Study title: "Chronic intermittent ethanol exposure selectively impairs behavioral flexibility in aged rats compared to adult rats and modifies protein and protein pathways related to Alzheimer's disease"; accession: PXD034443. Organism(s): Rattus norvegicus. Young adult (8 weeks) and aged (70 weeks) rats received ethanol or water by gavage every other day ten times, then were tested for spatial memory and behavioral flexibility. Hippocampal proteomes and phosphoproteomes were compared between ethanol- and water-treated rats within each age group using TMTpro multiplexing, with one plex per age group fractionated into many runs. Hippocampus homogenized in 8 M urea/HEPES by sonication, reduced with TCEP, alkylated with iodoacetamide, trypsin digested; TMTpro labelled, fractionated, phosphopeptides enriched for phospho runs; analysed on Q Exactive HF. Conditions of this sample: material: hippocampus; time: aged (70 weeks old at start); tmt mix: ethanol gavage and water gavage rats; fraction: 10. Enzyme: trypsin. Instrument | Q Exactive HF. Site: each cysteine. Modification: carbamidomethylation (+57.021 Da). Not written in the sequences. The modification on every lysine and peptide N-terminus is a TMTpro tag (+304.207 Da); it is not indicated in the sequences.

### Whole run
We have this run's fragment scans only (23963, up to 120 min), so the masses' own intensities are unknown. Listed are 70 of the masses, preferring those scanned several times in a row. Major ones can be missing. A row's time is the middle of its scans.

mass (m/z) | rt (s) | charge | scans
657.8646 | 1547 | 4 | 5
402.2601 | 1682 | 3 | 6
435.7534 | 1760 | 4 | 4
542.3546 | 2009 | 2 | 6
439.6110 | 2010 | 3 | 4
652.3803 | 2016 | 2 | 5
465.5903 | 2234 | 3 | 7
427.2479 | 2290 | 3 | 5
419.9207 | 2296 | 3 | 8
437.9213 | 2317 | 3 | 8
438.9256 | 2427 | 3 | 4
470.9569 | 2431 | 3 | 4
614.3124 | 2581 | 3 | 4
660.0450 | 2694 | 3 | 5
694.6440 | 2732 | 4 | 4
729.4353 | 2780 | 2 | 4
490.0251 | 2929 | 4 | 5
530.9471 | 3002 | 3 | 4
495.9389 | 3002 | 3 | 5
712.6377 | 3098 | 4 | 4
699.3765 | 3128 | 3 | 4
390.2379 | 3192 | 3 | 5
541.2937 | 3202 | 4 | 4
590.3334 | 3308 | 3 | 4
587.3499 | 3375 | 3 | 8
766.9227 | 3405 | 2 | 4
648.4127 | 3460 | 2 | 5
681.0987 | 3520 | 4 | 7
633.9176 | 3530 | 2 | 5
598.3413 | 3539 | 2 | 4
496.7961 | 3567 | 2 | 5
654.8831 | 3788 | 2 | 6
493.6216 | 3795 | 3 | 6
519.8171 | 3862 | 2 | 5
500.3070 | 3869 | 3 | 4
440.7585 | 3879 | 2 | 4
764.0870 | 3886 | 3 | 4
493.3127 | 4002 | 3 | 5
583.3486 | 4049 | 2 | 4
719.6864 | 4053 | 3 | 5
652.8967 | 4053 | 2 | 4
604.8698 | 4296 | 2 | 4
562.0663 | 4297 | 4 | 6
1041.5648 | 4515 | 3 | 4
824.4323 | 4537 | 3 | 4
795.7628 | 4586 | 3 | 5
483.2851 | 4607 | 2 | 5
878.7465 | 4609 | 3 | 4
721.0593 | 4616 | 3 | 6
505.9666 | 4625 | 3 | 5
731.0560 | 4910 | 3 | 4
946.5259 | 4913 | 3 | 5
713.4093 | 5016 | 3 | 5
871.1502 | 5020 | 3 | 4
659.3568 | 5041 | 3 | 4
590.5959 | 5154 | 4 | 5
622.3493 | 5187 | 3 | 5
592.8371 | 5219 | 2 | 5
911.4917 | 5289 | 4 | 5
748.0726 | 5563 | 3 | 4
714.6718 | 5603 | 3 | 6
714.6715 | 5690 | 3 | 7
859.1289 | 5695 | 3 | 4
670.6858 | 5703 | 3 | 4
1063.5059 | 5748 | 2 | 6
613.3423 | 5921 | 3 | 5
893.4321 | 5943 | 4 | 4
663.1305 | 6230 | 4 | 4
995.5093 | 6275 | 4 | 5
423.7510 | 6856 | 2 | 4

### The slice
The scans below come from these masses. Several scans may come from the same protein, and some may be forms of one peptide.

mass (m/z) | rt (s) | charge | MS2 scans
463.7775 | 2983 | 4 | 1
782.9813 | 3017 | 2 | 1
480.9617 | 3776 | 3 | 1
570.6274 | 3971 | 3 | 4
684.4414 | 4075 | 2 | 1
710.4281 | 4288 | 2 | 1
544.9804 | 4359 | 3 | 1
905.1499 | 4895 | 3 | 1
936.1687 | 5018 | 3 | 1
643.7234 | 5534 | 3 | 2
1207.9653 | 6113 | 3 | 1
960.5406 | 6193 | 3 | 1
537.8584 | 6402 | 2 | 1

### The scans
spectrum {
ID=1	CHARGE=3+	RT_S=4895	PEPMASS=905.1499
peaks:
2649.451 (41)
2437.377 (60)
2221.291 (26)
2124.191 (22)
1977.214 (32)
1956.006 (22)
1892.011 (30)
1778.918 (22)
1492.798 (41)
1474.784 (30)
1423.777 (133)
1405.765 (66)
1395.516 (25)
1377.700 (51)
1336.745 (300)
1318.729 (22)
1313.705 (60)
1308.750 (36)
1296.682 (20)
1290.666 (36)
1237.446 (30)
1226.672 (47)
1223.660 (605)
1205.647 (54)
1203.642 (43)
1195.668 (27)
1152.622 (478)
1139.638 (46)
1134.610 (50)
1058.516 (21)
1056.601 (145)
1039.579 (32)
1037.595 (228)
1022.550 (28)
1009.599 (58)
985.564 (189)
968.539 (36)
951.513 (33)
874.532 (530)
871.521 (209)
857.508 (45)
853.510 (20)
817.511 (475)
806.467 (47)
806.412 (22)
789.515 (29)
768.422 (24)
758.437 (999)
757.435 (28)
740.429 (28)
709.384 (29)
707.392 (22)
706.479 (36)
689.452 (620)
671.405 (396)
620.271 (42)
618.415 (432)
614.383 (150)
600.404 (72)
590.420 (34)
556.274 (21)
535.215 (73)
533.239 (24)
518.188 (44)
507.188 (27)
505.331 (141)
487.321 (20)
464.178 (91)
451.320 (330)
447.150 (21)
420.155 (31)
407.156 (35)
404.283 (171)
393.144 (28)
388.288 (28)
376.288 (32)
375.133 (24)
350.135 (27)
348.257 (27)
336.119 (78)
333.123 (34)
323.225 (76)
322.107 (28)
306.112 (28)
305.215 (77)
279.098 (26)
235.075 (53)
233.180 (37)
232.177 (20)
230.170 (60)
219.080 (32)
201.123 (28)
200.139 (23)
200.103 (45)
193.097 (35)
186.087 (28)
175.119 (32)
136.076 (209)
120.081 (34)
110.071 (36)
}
Leading candidate: VTIAQGYDALSSM(ox)ANISGYK
Confidence: 99%
Not ruled out: none
Source protein: proton-translocating NAD(P)(+) transhydrogenase (Nnt, A0A8I6A0P0)
Peaks accounted for:
m/z 451.320: y1
m/z 614.383: y2
m/z 671.405: y3
m/z 758.437: y4
m/z 871.521: y5
m/z 985.564: y6
m/z 1056.601: y7
m/z 1203.642: y8
m/z 1290.666: y9
m/z 1377.700: y10
m/z 404.283: b1
m/z 505.331: b2
m/z 618.415: b3
m/z 689.452: b4
m/z 817.511: b5
m/z 874.532: b6
m/z 1037.595: b7
m/z 1152.622: b8
m/z 1223.660: b9
m/z 1336.745: b10
m/z 1423.777: b11
m/z 1956.006: b16
m/z 740.429: y4-18
m/z 853.510: y5-18
m/z 968.539: y6-17
m/z 1039.579: y7-17
m/z 1139.638: y8-64
m/z 1226.672: y9-64
m/z 1313.705: y10-64
m/z 487.321: b2-18
m/z 600.404: b3-18
m/z 857.508: b6-17
m/z 1134.610: b8-18
m/z 1205.647: b9-18
m/z 1318.729: b10-18
m/z 1405.765: b11-18
m/z 1492.798: b12-18
m/z 1778.918: b15-64
m/z 1892.011: b16-64
m/z 376.288: a1
m/z 590.420: a3
m/z 789.515: a5
m/z 1009.599: a7
m/z 1195.668: a9
m/z 1308.750: a10
m/z 186.087: QG internal
m/z 200.103: AQ internal
m/z 201.123: LS internal
m/z 219.080: M(ox)A internal
m/z 235.075: SM(ox) internal
m/z 279.098: YD internal
m/z 306.112: SM(ox)A internal
m/z 322.107: SSM(ox) internal
m/z 333.123: M(ox)AN internal
m/z 336.119: GYD internal
m/z 350.135: YDA internal
m/z 393.144: SSM(ox)A internal
m/z 407.156: GYDA internal
m/z 420.155: SM(ox)AN internal
m/z 464.178: QGYD internal
m/z 136.076: imm(Y)
m/z 305.215: cleaved tag

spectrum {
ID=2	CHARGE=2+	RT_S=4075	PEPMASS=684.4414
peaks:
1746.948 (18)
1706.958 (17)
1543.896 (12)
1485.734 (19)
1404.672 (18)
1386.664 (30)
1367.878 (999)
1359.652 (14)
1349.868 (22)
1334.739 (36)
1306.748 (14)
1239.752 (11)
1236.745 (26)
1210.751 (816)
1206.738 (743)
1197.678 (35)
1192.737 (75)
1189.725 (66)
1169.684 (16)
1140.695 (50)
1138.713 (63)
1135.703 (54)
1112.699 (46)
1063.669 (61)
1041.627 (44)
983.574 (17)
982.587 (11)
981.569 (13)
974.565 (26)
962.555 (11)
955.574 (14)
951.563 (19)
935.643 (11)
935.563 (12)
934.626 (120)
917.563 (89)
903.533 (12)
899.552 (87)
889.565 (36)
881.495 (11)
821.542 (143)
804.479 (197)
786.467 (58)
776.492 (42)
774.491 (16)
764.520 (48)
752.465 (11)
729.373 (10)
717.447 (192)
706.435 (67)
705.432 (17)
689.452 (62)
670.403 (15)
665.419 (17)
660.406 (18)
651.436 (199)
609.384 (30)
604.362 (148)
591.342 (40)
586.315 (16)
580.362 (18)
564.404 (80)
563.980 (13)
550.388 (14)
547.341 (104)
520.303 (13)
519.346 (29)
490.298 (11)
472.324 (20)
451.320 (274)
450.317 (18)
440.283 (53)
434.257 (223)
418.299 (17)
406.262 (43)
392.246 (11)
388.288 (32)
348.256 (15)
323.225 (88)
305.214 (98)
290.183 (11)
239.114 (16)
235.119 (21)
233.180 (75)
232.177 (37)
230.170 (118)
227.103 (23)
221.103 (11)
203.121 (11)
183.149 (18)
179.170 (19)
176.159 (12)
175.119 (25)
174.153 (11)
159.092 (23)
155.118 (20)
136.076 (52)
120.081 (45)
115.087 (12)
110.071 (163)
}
Leading candidate: ELGLSIK
Confidence: 50%
Not ruled out: ELGISLK (confidence 50%)
Mass alone cannot separate the I and L versions.
Source protein: Small ribosomal subunit protein uS10m (Mrps10, Q7TQ82) (or a close relative)
Peaks accounted for (best match):
m/z 451.320: y1
m/z 564.404: y2
m/z 651.436: y3
m/z 764.520: y4
m/z 821.542: y5
m/z 934.626: y6
m/z 434.257: b1
m/z 547.341: b2
m/z 604.362: b3
m/z 717.447: b4
m/z 804.479: b5
m/z 917.563: b6
m/z 786.467: b5-18
m/z 899.552: b6-18
m/z 406.262: a1
m/z 519.346: a2
m/z 689.452: a4
m/z 889.565: a6
m/z 1367.878: prec
m/z 305.214: cleaved tag

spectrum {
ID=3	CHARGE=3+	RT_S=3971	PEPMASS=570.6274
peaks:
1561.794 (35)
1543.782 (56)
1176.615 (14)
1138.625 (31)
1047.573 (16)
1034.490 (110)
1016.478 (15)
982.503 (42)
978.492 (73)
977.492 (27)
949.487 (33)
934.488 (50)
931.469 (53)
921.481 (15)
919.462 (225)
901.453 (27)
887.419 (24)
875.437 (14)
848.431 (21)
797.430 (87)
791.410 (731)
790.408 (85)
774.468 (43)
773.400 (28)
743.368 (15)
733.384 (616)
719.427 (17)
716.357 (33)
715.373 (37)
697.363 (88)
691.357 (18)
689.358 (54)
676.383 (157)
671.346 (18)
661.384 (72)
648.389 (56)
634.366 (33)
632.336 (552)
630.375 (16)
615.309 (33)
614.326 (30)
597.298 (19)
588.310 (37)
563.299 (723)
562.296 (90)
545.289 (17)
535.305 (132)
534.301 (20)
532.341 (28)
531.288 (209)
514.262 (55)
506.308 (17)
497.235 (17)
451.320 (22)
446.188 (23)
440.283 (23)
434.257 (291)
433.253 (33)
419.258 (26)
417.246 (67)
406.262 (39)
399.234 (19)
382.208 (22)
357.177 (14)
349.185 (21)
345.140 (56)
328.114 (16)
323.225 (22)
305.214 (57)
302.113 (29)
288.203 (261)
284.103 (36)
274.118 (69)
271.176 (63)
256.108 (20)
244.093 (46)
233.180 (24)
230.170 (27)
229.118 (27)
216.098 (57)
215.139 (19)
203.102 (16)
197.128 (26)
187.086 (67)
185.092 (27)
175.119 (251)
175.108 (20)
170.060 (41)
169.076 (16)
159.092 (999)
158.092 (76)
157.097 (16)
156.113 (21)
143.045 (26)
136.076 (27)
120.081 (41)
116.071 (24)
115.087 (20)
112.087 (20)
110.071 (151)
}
Leading candidate: EEIDWTTNELR
Confidence: 99%
Not ruled out: none
Source protein: Syntaxin-6 (Stx6, Q63635)
Peaks accounted for:
m/z 175.119: y1
m/z 288.203: y2
m/z 417.246: y3
m/z 531.288: y4
m/z 632.336: y5
m/z 733.384: y6
m/z 919.462: y7
m/z 1034.490: y8
m/z 434.257: b1
m/z 563.299: b2
m/z 676.383: b3
m/z 791.410: b4
m/z 977.492: b5
m/z 158.092: y1-17
m/z 271.176: y2-17
m/z 399.234: y3-18
m/z 514.262: y4-17
m/z 614.326: y5-18
m/z 615.309: y5-17
m/z 715.373: y6-18
m/z 716.357: y6-17
m/z 901.453: y7-18
m/z 1016.478: y8-18
m/z 545.289: b2-18
m/z 773.400: b4-18
m/z 406.262: a1
m/z 535.305: a2
m/z 648.389: a3
m/z 175.108: TT-28 internal
m/z 185.092: TT-18 internal
m/z 203.102: TT internal
m/z 216.098: TN internal
m/z 229.118: ID internal
m/z 244.093: NE internal
m/z 274.118: DW-28 internal
m/z 302.113: DW internal
m/z 345.140: TNE internal
m/z 357.177: NEL internal
m/z 446.188: TTNE internal
m/z 112.087: imm(R-17)
m/z 159.092: imm(W)
m/z 305.214: cleaved tag

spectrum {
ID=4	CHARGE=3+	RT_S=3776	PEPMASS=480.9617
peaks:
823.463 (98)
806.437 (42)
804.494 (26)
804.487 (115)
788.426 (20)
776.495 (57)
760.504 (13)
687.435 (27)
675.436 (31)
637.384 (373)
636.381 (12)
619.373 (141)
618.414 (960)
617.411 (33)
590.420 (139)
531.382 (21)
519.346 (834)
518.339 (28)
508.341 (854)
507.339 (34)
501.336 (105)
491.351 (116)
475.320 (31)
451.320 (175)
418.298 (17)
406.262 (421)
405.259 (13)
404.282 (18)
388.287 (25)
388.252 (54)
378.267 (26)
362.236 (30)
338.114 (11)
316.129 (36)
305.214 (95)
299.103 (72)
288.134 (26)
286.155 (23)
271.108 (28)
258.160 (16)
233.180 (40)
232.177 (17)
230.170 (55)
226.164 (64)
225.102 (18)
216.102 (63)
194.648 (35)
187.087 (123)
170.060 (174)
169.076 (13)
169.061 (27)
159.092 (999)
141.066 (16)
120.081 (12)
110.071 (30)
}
Leading candidate: TIVWEGK
Confidence: 99%
Not ruled out: none
Source protein: GDP-mannose 4,6 dehydratase (Gmds, F7FFK9)
Peaks accounted for:
m/z 451.320: y1
m/z 226.164: y1^2
m/z 508.341: y2
m/z 637.384: y3
m/z 823.463: y4
m/z 406.262: b1
m/z 519.346: b2
m/z 618.414: b3
m/z 804.494: b4
m/z 619.373: y3-18
m/z 806.437: y4-17
m/z 501.336: b2-18
m/z 378.267: a1
m/z 491.351: a2
m/z 590.420: a3
m/z 776.495: a4
m/z 258.160: VW-28 internal
m/z 286.155: VW internal
m/z 288.134: WE-28 internal
m/z 316.129: WE internal
m/z 159.092: imm(W)
m/z 305.214: cleaved tag

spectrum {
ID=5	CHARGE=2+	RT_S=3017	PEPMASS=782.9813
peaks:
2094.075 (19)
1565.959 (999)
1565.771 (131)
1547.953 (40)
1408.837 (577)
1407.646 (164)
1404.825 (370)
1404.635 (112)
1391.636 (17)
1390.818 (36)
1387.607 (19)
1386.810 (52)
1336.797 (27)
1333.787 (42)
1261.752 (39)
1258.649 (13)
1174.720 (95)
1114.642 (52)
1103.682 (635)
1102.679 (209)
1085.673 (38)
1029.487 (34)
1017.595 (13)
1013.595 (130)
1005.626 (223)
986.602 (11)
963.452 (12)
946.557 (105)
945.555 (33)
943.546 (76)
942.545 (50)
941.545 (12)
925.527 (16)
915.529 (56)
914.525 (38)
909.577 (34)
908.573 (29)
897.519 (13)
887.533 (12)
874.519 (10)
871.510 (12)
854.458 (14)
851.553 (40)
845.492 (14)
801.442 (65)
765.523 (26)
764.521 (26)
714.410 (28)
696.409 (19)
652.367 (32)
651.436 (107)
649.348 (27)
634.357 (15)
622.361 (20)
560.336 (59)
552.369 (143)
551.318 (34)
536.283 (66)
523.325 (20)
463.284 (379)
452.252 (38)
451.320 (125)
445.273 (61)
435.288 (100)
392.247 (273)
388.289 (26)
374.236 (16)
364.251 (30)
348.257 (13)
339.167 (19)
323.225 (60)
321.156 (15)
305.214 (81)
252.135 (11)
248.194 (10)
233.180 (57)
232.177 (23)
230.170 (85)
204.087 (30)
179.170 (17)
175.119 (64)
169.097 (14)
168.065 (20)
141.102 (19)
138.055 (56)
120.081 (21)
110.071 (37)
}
Leading candidate: SAPPGSLVTK
Confidence: 99%
Not ruled out: none
Source protein: Protocadherin gamma-C5 (Pcdhgc5, C6JUM5)
Peaks accounted for:
m/z 451.320: y1
m/z 552.369: y2
m/z 651.436: y3
m/z 764.521: y4
m/z 851.553: y5
m/z 908.573: y6
m/z 1005.626: y7
m/z 1102.679: y8
m/z 392.247: b1
m/z 463.284: b2
m/z 560.336: b3
m/z 714.410: b5
m/z 801.442: b6
m/z 914.525: b7
m/z 1013.595: b8
m/z 1114.642: b9
m/z 445.273: b2-18
m/z 364.251: a1
m/z 435.288: a2
m/z 252.135: PPG internal
m/z 339.167: PPGS internal
m/z 452.252: PPGSL internal
m/z 551.318: PPGSLV internal
m/z 305.214: cleaved tag

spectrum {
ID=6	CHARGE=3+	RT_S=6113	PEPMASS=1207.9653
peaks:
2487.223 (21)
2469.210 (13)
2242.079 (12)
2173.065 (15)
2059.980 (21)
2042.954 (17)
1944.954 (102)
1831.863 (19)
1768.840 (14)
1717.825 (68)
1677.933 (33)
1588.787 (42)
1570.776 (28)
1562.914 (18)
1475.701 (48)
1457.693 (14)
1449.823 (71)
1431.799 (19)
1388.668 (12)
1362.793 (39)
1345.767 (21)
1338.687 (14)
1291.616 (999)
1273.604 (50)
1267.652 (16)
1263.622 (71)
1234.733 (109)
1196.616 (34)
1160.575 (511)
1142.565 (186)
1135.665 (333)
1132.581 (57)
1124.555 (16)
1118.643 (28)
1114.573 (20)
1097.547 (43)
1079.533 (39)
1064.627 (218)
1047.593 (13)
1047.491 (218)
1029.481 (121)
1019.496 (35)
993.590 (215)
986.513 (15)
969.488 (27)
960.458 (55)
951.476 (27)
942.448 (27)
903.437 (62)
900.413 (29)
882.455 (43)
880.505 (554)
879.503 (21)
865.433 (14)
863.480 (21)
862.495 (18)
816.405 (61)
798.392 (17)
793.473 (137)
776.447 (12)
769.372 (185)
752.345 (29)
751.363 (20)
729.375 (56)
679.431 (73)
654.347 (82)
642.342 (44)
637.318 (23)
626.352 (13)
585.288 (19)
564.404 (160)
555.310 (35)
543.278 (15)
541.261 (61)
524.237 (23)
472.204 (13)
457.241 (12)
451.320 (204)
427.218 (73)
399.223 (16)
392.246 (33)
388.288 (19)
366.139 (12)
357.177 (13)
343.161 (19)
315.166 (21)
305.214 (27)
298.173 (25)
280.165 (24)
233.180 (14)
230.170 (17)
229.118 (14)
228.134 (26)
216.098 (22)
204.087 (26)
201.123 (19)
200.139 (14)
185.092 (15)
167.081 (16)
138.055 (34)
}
Leading candidate: SYSSSSGSLMPSLENLDLSQVAAISNDLK
Confidence: 99%
Not ruled out: none
Source protein: Neurofilament light polypeptide (Nefl, P19527)
Peaks accounted for:
m/z 451.320: y1
m/z 564.404: y2
m/z 679.431: y3
m/z 793.473: y4
m/z 880.505: y5
m/z 993.590: y6
m/z 1064.627: y7
m/z 1135.665: y8
m/z 1234.733: y9
m/z 1362.793: y10
m/z 1449.823: y11
m/z 1562.914: y12
m/z 1677.933: y13
m/z 392.246: b1
m/z 555.310: b2
m/z 642.342: b3
m/z 729.375: b4
m/z 816.405: b5
m/z 903.437: b6
m/z 960.458: b7
m/z 1047.491: b8
m/z 1160.575: b9
m/z 1291.616: b10
m/z 1388.668: b11
m/z 1475.701: b12
m/z 1588.787: b13
m/z 1717.825: b14
m/z 1831.863: b15
m/z 1944.954: b16
m/z 2059.980: b17
m/z 2173.065: b18
m/z 2487.223: b21
m/z 776.447: y4-17
m/z 862.495: y5-18
m/z 863.480: y5-17
m/z 1047.593: y7-17
m/z 1118.643: y8-17
m/z 1345.767: y10-17
m/z 798.392: b5-18
m/z 942.448: b7-18
m/z 1029.481: b8-18
m/z 1142.565: b9-18
m/z 1273.604: b10-18
m/z 1457.693: b12-18
m/z 1570.776: b13-18
m/z 2042.954: b17-17
m/z 2242.079: b19-18
m/z 2469.210: b21-18
m/z 1019.496: a8
m/z 1132.581: a9
m/z 1263.622: a10
m/z 167.081: PS-18 internal
m/z 185.092: PS internal
m/z 200.139: NL-28 internal
m/z 201.123: SL internal
m/z 216.098: SQ internal
m/z 228.134: NL internal
m/z 229.118: LD internal
m/z 315.166: SQV internal
m/z 343.161: NLD internal
m/z 357.177: LEN internal
m/z 427.218: PSLE internal
m/z 472.204: ENLD internal
m/z 541.261: PSLEN internal
m/z 654.347: PSLENL internal
m/z 305.214: cleaved tag

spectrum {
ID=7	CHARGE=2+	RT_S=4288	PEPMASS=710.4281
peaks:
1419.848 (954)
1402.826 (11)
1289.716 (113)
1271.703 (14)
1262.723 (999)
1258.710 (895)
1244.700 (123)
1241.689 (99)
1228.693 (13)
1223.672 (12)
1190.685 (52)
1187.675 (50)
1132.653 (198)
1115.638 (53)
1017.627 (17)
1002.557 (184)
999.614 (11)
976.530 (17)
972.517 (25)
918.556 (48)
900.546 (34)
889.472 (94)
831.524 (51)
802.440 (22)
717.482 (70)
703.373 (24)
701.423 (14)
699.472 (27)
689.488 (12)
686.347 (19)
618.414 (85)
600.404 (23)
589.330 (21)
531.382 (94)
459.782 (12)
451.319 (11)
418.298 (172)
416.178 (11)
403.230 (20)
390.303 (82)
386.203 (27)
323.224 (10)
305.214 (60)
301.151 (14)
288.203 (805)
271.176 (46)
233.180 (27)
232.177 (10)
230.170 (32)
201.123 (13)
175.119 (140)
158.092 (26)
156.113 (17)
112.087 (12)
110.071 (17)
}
Leading candidate: IISVNSVDLR
Confidence: 99%
Not ruled out: none
Source protein: Disks large homolog 1 (Dlg1, Q62696)
Peaks accounted for:
m/z 175.119: y1
m/z 288.203: y2
m/z 403.230: y3
m/z 589.330: y5
m/z 703.373: y6
m/z 802.440: y7
m/z 889.472: y8
m/z 1002.557: y9
m/z 418.298: b1
m/z 531.382: b2
m/z 618.414: b3
m/z 717.482: b4
m/z 831.524: b5
m/z 918.556: b6
m/z 1017.627: b7
m/z 1132.653: b8
m/z 158.092: y1-17
m/z 271.176: y2-17
m/z 386.203: y3-17
m/z 686.347: y6-17
m/z 600.404: b3-18
m/z 699.472: b4-18
m/z 900.546: b6-18
m/z 999.614: b7-18
m/z 390.303: a1
m/z 689.488: a4
m/z 701.423: prec-18^2
m/z 1419.848: prec
m/z 201.123: IS internal
m/z 301.151: SVN internal
m/z 416.178: NSVD internal
m/z 112.087: imm(R-17)
m/z 305.214: cleaved tag

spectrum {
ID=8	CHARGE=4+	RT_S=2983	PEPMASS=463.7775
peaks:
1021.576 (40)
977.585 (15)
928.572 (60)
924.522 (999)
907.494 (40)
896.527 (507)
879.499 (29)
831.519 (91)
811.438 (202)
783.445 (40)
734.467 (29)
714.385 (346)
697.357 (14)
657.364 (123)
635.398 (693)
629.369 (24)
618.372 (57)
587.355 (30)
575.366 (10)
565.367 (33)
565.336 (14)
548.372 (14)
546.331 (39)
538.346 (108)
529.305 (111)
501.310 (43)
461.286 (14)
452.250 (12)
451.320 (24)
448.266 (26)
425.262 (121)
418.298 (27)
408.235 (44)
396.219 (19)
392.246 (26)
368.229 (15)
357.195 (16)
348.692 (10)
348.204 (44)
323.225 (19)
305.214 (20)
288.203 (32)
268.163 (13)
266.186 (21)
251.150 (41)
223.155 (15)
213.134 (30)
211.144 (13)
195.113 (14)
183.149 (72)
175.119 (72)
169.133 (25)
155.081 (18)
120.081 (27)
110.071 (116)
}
Leading candidate: SHQGPLPPVPLHLR
Confidence: 99%
Not ruled out: none
Source protein: ATPase WRNIP1 (Wrnip1, Q8CG07)
Peaks accounted for:
m/z 175.119: y1
m/z 288.203: y2
m/z 425.262: y3
m/z 213.134: y3^2
m/z 538.346: y4
m/z 635.398: y5
m/z 734.467: y6
m/z 831.519: y7
m/z 928.572: y8
m/z 392.246: b1
m/z 529.305: b2
m/z 657.364: b3
m/z 714.385: b4
m/z 811.438: b5
m/z 924.522: b6
m/z 1021.576: b7
m/z 408.235: y3-17
m/z 618.372: y5-17
m/z 697.357: b4-17
m/z 348.692: b4-18^2
m/z 907.494: b6-17
m/z 501.310: a2
m/z 629.369: a3
m/z 783.445: a5
m/z 896.527: a6
m/z 155.081: GP internal
m/z 183.149: PL-28 internal
m/z 195.113: PP internal
m/z 211.144: PL internal
m/z 223.155: LH-28 internal
m/z 251.150: LH internal
m/z 268.163: GPL internal
m/z 348.204: PLH internal
m/z 461.286: PLHL internal
m/z 110.071: imm(H)
m/z 305.214: cleaved tag

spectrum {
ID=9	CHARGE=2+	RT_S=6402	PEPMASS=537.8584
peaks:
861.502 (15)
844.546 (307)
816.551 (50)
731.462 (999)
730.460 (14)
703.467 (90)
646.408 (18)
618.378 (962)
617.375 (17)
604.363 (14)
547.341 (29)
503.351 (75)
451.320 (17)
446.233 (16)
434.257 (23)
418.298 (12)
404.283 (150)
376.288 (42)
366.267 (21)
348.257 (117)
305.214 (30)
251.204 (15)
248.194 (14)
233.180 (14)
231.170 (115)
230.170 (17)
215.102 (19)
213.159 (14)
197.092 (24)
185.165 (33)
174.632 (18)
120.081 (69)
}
Leading candidate: VVDLLVI
Confidence: 95%
Not ruled out: none
Source protein: NADH dehydrogenase [ubiquinone] 1 alpha subcomplex subunit 6 (Ndufa6, D4A3V2)
Peaks accounted for:
m/z 231.170: y2
m/z 404.283: b1
m/z 503.351: b2
m/z 618.378: b3
m/z 731.462: b4
m/z 844.546: b5
m/z 213.159: y2-18
m/z 376.288: a1
m/z 703.467: a4
m/z 816.551: a5
m/z 215.102: VD internal
m/z 305.214: cleaved tag

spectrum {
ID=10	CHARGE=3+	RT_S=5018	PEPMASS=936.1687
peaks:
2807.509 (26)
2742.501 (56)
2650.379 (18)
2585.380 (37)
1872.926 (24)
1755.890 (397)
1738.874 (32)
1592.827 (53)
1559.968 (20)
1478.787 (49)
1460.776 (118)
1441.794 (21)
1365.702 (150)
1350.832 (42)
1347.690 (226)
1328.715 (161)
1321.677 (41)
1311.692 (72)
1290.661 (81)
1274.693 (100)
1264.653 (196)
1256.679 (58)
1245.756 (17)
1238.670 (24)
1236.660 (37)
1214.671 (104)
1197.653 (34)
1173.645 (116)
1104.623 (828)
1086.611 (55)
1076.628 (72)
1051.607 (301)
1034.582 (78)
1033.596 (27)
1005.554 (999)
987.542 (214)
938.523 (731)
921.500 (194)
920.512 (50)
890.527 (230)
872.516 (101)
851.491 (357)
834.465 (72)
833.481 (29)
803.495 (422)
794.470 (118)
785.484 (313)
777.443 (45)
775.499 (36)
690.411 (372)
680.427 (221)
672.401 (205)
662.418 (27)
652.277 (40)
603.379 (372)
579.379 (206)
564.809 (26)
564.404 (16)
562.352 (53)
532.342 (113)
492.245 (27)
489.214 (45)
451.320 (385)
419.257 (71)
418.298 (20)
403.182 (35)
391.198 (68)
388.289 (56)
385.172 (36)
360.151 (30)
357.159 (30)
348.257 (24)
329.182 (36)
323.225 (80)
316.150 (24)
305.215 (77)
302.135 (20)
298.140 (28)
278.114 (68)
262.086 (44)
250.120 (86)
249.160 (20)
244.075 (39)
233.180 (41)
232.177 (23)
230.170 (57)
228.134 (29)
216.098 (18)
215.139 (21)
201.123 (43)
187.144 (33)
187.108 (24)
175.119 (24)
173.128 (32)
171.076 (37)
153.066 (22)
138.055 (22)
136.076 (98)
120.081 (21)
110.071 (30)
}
Leading candidate: NLASLSDVCTINYISGNTQK
Confidence: 99%
Not ruled out: none
Source protein: Tudor domain-containing protein 7 (Tdrd7, Q9R1R4)
Peaks accounted for:
m/z 451.320: y1
m/z 579.379: y2
m/z 680.427: y3
m/z 794.470: y4
m/z 851.491: y5
m/z 938.523: y6
m/z 1051.607: y7
m/z 1214.671: y8
m/z 1328.715: y9
m/z 1441.794: y10
m/z 419.257: b1
m/z 532.342: b2
m/z 603.379: b3
m/z 690.411: b4
m/z 803.495: b5
m/z 890.527: b6
m/z 1005.554: b7
m/z 1104.623: b8
m/z 1264.653: b9
m/z 1365.702: b10
m/z 1478.787: b11
m/z 1592.827: b12
m/z 1755.890: b13
m/z 562.352: y2-17
m/z 662.418: y3-18
m/z 777.443: y4-17
m/z 833.481: y5-18
m/z 834.465: y5-17
m/z 920.512: y6-18
m/z 921.500: y6-17
m/z 1033.596: y7-18
m/z 1034.582: y7-17
m/z 1197.653: y8-17
m/z 1311.692: y9-17
m/z 672.401: b4-18
m/z 785.484: b5-18
m/z 872.516: b6-18
m/z 987.542: b7-18
m/z 1086.611: b8-18
m/z 1347.690: b10-18
m/z 1460.776: b11-18
m/z 1738.874: b13-17
m/z 775.499: a5
m/z 1076.628: a8
m/z 1236.660: a9
m/z 173.128: SL-28 internal
m/z 187.144: TI-28 internal
m/z 201.123: SL internal
m/z 215.139: TI internal
m/z 216.098: NT internal
m/z 228.134: IN internal
m/z 244.075: CT-18 internal
m/z 250.120: NY-28 internal
m/z 262.086: CT internal
m/z 278.114: NY internal
m/z 298.140: LSD-18 internal
m/z 302.135: SDV internal
m/z 316.150: LSD internal
m/z 329.182: TIN internal
m/z 360.151: SGNT internal
m/z 391.198: INY internal
m/z 403.182: SLSD internal
m/z 489.214: CTIN internal
m/z 492.245: TINY internal
m/z 136.076: imm(Y)
m/z 305.215: cleaved tag

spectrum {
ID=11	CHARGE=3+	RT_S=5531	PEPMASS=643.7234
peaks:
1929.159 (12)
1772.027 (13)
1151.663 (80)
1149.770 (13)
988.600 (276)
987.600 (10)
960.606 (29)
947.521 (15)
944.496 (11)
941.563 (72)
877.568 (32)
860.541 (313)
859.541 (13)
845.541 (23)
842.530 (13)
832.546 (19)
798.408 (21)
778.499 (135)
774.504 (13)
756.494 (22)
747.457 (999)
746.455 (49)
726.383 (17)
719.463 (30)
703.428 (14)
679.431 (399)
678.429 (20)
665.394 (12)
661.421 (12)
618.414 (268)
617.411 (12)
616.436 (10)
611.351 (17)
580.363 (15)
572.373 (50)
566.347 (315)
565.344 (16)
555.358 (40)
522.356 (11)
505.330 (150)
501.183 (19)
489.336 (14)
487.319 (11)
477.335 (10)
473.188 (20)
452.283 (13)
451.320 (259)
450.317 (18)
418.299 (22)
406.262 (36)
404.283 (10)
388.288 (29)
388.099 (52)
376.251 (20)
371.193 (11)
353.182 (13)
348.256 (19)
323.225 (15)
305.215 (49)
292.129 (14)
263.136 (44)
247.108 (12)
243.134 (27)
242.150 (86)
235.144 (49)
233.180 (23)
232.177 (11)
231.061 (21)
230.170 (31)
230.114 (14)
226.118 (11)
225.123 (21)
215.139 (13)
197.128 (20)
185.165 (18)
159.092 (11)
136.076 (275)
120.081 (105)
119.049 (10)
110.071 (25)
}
Leading candidate: TVLELQYVLDK
Confidence: 99%
Not ruled out: none
Source protein: Caprin-1 (Caprin1, Q5M9G3)
Peaks accounted for:
m/z 451.320: y1
m/z 566.347: y2
m/z 679.431: y3
m/z 778.499: y4
m/z 941.563: y5
m/z 406.262: b1
m/z 505.330: b2
m/z 618.414: b3
m/z 747.457: b4
m/z 860.541: b5
m/z 988.600: b6
m/z 1151.663: b7
m/z 661.421: y3-18
m/z 487.319: b2-18
m/z 842.530: b5-18
m/z 477.335: a2
m/z 719.463: a4
m/z 832.546: a5
m/z 960.606: a6
m/z 1929.159: prec
m/z 215.139: LE-28 internal
m/z 225.123: LE-18 internal
m/z 242.150: LQ internal
m/z 243.134: LE internal
m/z 292.129: QY internal
m/z 353.182: ELQ-18 internal
m/z 371.193: ELQ internal
m/z 136.076: imm(Y)
m/z 305.215: cleaved tag

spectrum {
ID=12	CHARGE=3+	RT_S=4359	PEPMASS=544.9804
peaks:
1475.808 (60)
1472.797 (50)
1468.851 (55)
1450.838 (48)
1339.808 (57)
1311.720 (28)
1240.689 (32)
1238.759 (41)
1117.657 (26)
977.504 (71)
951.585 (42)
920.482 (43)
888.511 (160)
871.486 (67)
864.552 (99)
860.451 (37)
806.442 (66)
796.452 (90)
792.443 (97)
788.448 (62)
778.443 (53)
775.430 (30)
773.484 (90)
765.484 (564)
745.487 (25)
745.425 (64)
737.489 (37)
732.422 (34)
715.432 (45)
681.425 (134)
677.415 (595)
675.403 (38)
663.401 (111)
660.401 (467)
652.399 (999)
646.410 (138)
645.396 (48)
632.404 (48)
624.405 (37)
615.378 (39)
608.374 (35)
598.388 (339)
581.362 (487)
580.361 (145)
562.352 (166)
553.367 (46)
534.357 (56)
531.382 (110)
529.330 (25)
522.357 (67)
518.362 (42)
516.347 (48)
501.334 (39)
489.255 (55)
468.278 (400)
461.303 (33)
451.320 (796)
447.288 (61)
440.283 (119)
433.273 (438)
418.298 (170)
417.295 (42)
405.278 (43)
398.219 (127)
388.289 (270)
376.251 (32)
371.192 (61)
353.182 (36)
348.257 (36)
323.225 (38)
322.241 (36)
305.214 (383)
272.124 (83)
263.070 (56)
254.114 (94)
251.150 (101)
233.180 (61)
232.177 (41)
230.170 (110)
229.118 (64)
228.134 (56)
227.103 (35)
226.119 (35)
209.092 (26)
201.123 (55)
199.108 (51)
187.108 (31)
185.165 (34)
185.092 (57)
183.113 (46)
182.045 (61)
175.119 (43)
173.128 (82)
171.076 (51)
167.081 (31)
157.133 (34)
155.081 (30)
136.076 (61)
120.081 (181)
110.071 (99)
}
Leading candidate: QLNLDM(ox)FK
Confidence: 99%
Not ruled out: none
Source protein: Clavesin-1 (Clvs1, A6JFQ6)
Peaks accounted for:
m/z 451.320: y1
m/z 598.388: y2
m/z 745.425: y3
m/z 860.451: y4
m/z 433.273: b1
m/z 660.401: b3
m/z 773.484: b4
m/z 888.511: b5
m/z 581.362: y2-17
m/z 681.425: y3-64
m/z 796.452: y4-64
m/z 529.330: b2-17
m/z 871.486: b5-17
m/z 405.278: a1
m/z 518.362: a2
m/z 632.404: a3
m/z 745.487: a4
m/z 120.081: imm(F)
m/z 305.214: cleaved tag

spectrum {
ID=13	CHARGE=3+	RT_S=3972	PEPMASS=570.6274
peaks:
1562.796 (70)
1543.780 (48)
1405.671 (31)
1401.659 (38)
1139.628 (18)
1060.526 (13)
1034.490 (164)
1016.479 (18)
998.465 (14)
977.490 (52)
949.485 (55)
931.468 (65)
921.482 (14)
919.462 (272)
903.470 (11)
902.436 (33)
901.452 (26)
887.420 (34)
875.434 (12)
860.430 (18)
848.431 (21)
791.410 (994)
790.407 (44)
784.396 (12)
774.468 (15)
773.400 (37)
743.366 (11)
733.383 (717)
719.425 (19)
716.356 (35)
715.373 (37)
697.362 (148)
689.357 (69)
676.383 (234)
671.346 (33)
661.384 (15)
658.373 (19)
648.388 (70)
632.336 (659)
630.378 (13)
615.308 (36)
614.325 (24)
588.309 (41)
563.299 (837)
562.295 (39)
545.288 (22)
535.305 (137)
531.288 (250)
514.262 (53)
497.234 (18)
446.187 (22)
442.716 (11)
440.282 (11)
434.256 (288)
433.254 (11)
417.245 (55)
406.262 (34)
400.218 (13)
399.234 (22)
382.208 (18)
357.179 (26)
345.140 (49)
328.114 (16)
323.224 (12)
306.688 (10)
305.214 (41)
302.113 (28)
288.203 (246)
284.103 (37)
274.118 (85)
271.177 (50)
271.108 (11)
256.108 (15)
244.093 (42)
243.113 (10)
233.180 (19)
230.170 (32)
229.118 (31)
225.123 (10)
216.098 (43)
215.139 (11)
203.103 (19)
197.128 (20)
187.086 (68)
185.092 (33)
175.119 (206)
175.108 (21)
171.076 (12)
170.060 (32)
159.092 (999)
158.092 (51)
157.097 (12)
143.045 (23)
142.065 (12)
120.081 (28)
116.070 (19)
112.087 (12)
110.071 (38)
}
Same precursor as scan 3 and at about the same time. The peaks in common include that scan's y1, y2, y3, y4, y5, y6, y7 and y8.
Leading candidate: EEIDWTTNELR
Confidence: 99%
Not ruled out: none
Source protein: Syntaxin-6 (Stx6, Q63635)
Peaks accounted for:
m/z 175.119: y1
m/z 288.203: y2
m/z 417.245: y3
m/z 531.288: y4
m/z 632.336: y5
m/z 733.383: y6
m/z 919.462: y7
m/z 1034.490: y8
m/z 434.256: b1
m/z 563.299: b2
m/z 676.383: b3
m/z 791.410: b4
m/z 977.490: b5
m/z 158.092: y1-17
m/z 271.177: y2-17
m/z 399.234: y3-18
m/z 400.218: y3-17
m/z 514.262: y4-17
m/z 614.325: y5-18
m/z 615.308: y5-17
m/z 715.373: y6-18
m/z 716.356: y6-17
m/z 901.452: y7-18
m/z 902.436: y7-17
m/z 1016.479: y8-18
m/z 545.288: b2-18
m/z 658.373: b3-18
m/z 773.400: b4-18
m/z 1060.526: b6-18
m/z 406.262: a1
m/z 535.305: a2
m/z 648.388: a3
m/z 175.108: TT-28 internal
m/z 185.092: TT-18 internal
m/z 203.103: TT internal
m/z 216.098: TN internal
m/z 229.118: ID internal
m/z 244.093: NE internal
m/z 274.118: DW-28 internal
m/z 302.113: DW internal
m/z 345.140: TNE internal
m/z 357.179: NEL internal
m/z 446.187: TTNE internal
m/z 112.087: imm(R-17)
m/z 159.092: imm(W)
m/z 305.214: cleaved tag

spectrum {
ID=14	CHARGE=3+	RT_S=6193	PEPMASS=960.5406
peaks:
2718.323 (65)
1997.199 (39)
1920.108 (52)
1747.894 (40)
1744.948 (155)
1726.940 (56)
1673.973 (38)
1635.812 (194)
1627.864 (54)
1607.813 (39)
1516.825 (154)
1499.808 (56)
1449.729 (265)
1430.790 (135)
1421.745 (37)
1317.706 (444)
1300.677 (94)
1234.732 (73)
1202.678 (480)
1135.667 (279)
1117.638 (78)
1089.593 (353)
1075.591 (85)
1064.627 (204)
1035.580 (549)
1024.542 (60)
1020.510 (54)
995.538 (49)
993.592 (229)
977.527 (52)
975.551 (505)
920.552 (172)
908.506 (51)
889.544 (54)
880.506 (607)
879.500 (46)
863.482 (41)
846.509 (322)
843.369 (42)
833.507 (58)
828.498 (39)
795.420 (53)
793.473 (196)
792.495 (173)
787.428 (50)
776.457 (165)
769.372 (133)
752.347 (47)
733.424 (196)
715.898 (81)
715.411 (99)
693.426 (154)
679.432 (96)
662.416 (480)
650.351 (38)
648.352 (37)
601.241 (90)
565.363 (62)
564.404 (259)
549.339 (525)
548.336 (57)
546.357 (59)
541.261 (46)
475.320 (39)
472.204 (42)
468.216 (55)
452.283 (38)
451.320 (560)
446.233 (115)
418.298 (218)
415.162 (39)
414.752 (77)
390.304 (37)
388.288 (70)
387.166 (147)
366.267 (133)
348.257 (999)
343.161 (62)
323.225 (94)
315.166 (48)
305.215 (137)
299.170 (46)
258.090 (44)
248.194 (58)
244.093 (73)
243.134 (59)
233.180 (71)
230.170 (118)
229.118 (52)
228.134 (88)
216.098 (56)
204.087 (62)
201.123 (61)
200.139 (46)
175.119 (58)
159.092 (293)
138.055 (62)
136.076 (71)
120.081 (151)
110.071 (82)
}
Relative to scan 6, this peptide measures about 742.27 Da lighter. The peaks in common include scan 6's y2, y3, y4, y5, y6, y7, y8 and y9. Moved by the same mass: scan 6's b9 to 418.298 (b1 here), b10 to 549.339 (b2 here), b12 to 733.424 (b4 here), b13 to 846.509 (b5 here), b14 to 975.551 (b6 here).
Leading candidate: LMPSLENLDLSQVAAISNDLK
Confidence: 99%
Not ruled out: none
Source protein: Neurofilament light polypeptide (Nefl, P19527)
Peaks accounted for:
m/z 451.320: y1
m/z 564.404: y2
m/z 679.432: y3
m/z 793.473: y4
m/z 880.506: y5
m/z 993.592: y6
m/z 1064.627: y7
m/z 1135.667: y8
m/z 1234.732: y9
m/z 418.298: b1
m/z 549.339: b2
m/z 733.424: b4
m/z 846.509: b5
m/z 975.551: b6
m/z 1089.593: b7
m/z 1202.678: b8
m/z 1317.706: b9
m/z 1430.790: b10
m/z 1744.948: b13
m/z 863.482: y5-17
m/z 715.411: b4-18
m/z 828.498: b5-18
m/z 1300.677: b9-17
m/z 1499.808: b11-18
m/z 1627.864: b12-18
m/z 1726.940: b13-18
m/z 390.304: a1
m/z 200.139: NL-28 internal
m/z 201.123: SL internal
m/z 216.098: SQ internal
m/z 228.134: NL internal
m/z 229.118: LD internal
m/z 243.134: LE internal
m/z 244.093: EN internal
m/z 299.170: QVA internal
m/z 315.166: SQV internal
m/z 343.161: NLD internal
m/z 472.204: ENLD internal
m/z 541.261: PSLEN internal
m/z 305.215: cleaved tag

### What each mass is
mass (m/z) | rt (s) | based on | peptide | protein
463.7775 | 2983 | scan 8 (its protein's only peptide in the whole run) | SHQGPLPPVPLHLR | Wrnip1 (rests on one peptide)
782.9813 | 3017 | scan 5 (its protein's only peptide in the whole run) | SAPPGSLVTK | Pcdhgc5 (rests on one peptide)
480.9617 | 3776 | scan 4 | TIVWEGK | Gmds
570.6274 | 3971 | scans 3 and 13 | EEIDWTTNELR | Stx6
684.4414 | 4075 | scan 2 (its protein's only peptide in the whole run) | ELGLSIK (I or L uncertain) | Mrps10 (or a close relative) (rests on one peptide)
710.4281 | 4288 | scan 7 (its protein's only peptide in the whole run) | IISVNSVDLR | Dlg1 (rests on one peptide)
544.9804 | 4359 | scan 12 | QLNLDM(ox)FK | Clvs1
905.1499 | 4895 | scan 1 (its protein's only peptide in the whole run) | VTIAQGYDALSSM(ox)ANISGYK | Nnt (rests on one peptide)
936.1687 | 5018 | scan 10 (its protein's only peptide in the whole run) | NLASLSDVCTINYISGNTQK | Tdrd7 (rests on one peptide)
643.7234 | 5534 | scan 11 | TVLELQYVLDK | Caprin1
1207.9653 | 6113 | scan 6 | SYSSSSGSLMPSLENLDLSQVAAISNDLK | Nefl
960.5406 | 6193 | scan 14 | LMPSLENLDLSQVAAISNDLK | Nefl
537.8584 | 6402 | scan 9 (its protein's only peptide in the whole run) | VVDLLVI | Ndufa6 (rests on one peptide)

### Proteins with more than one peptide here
- Scans 6 and 14: 2 peptides of Neurofilament light polypeptide (Nefl, P19527). These scans cover residues 56-84 of its 542 residues.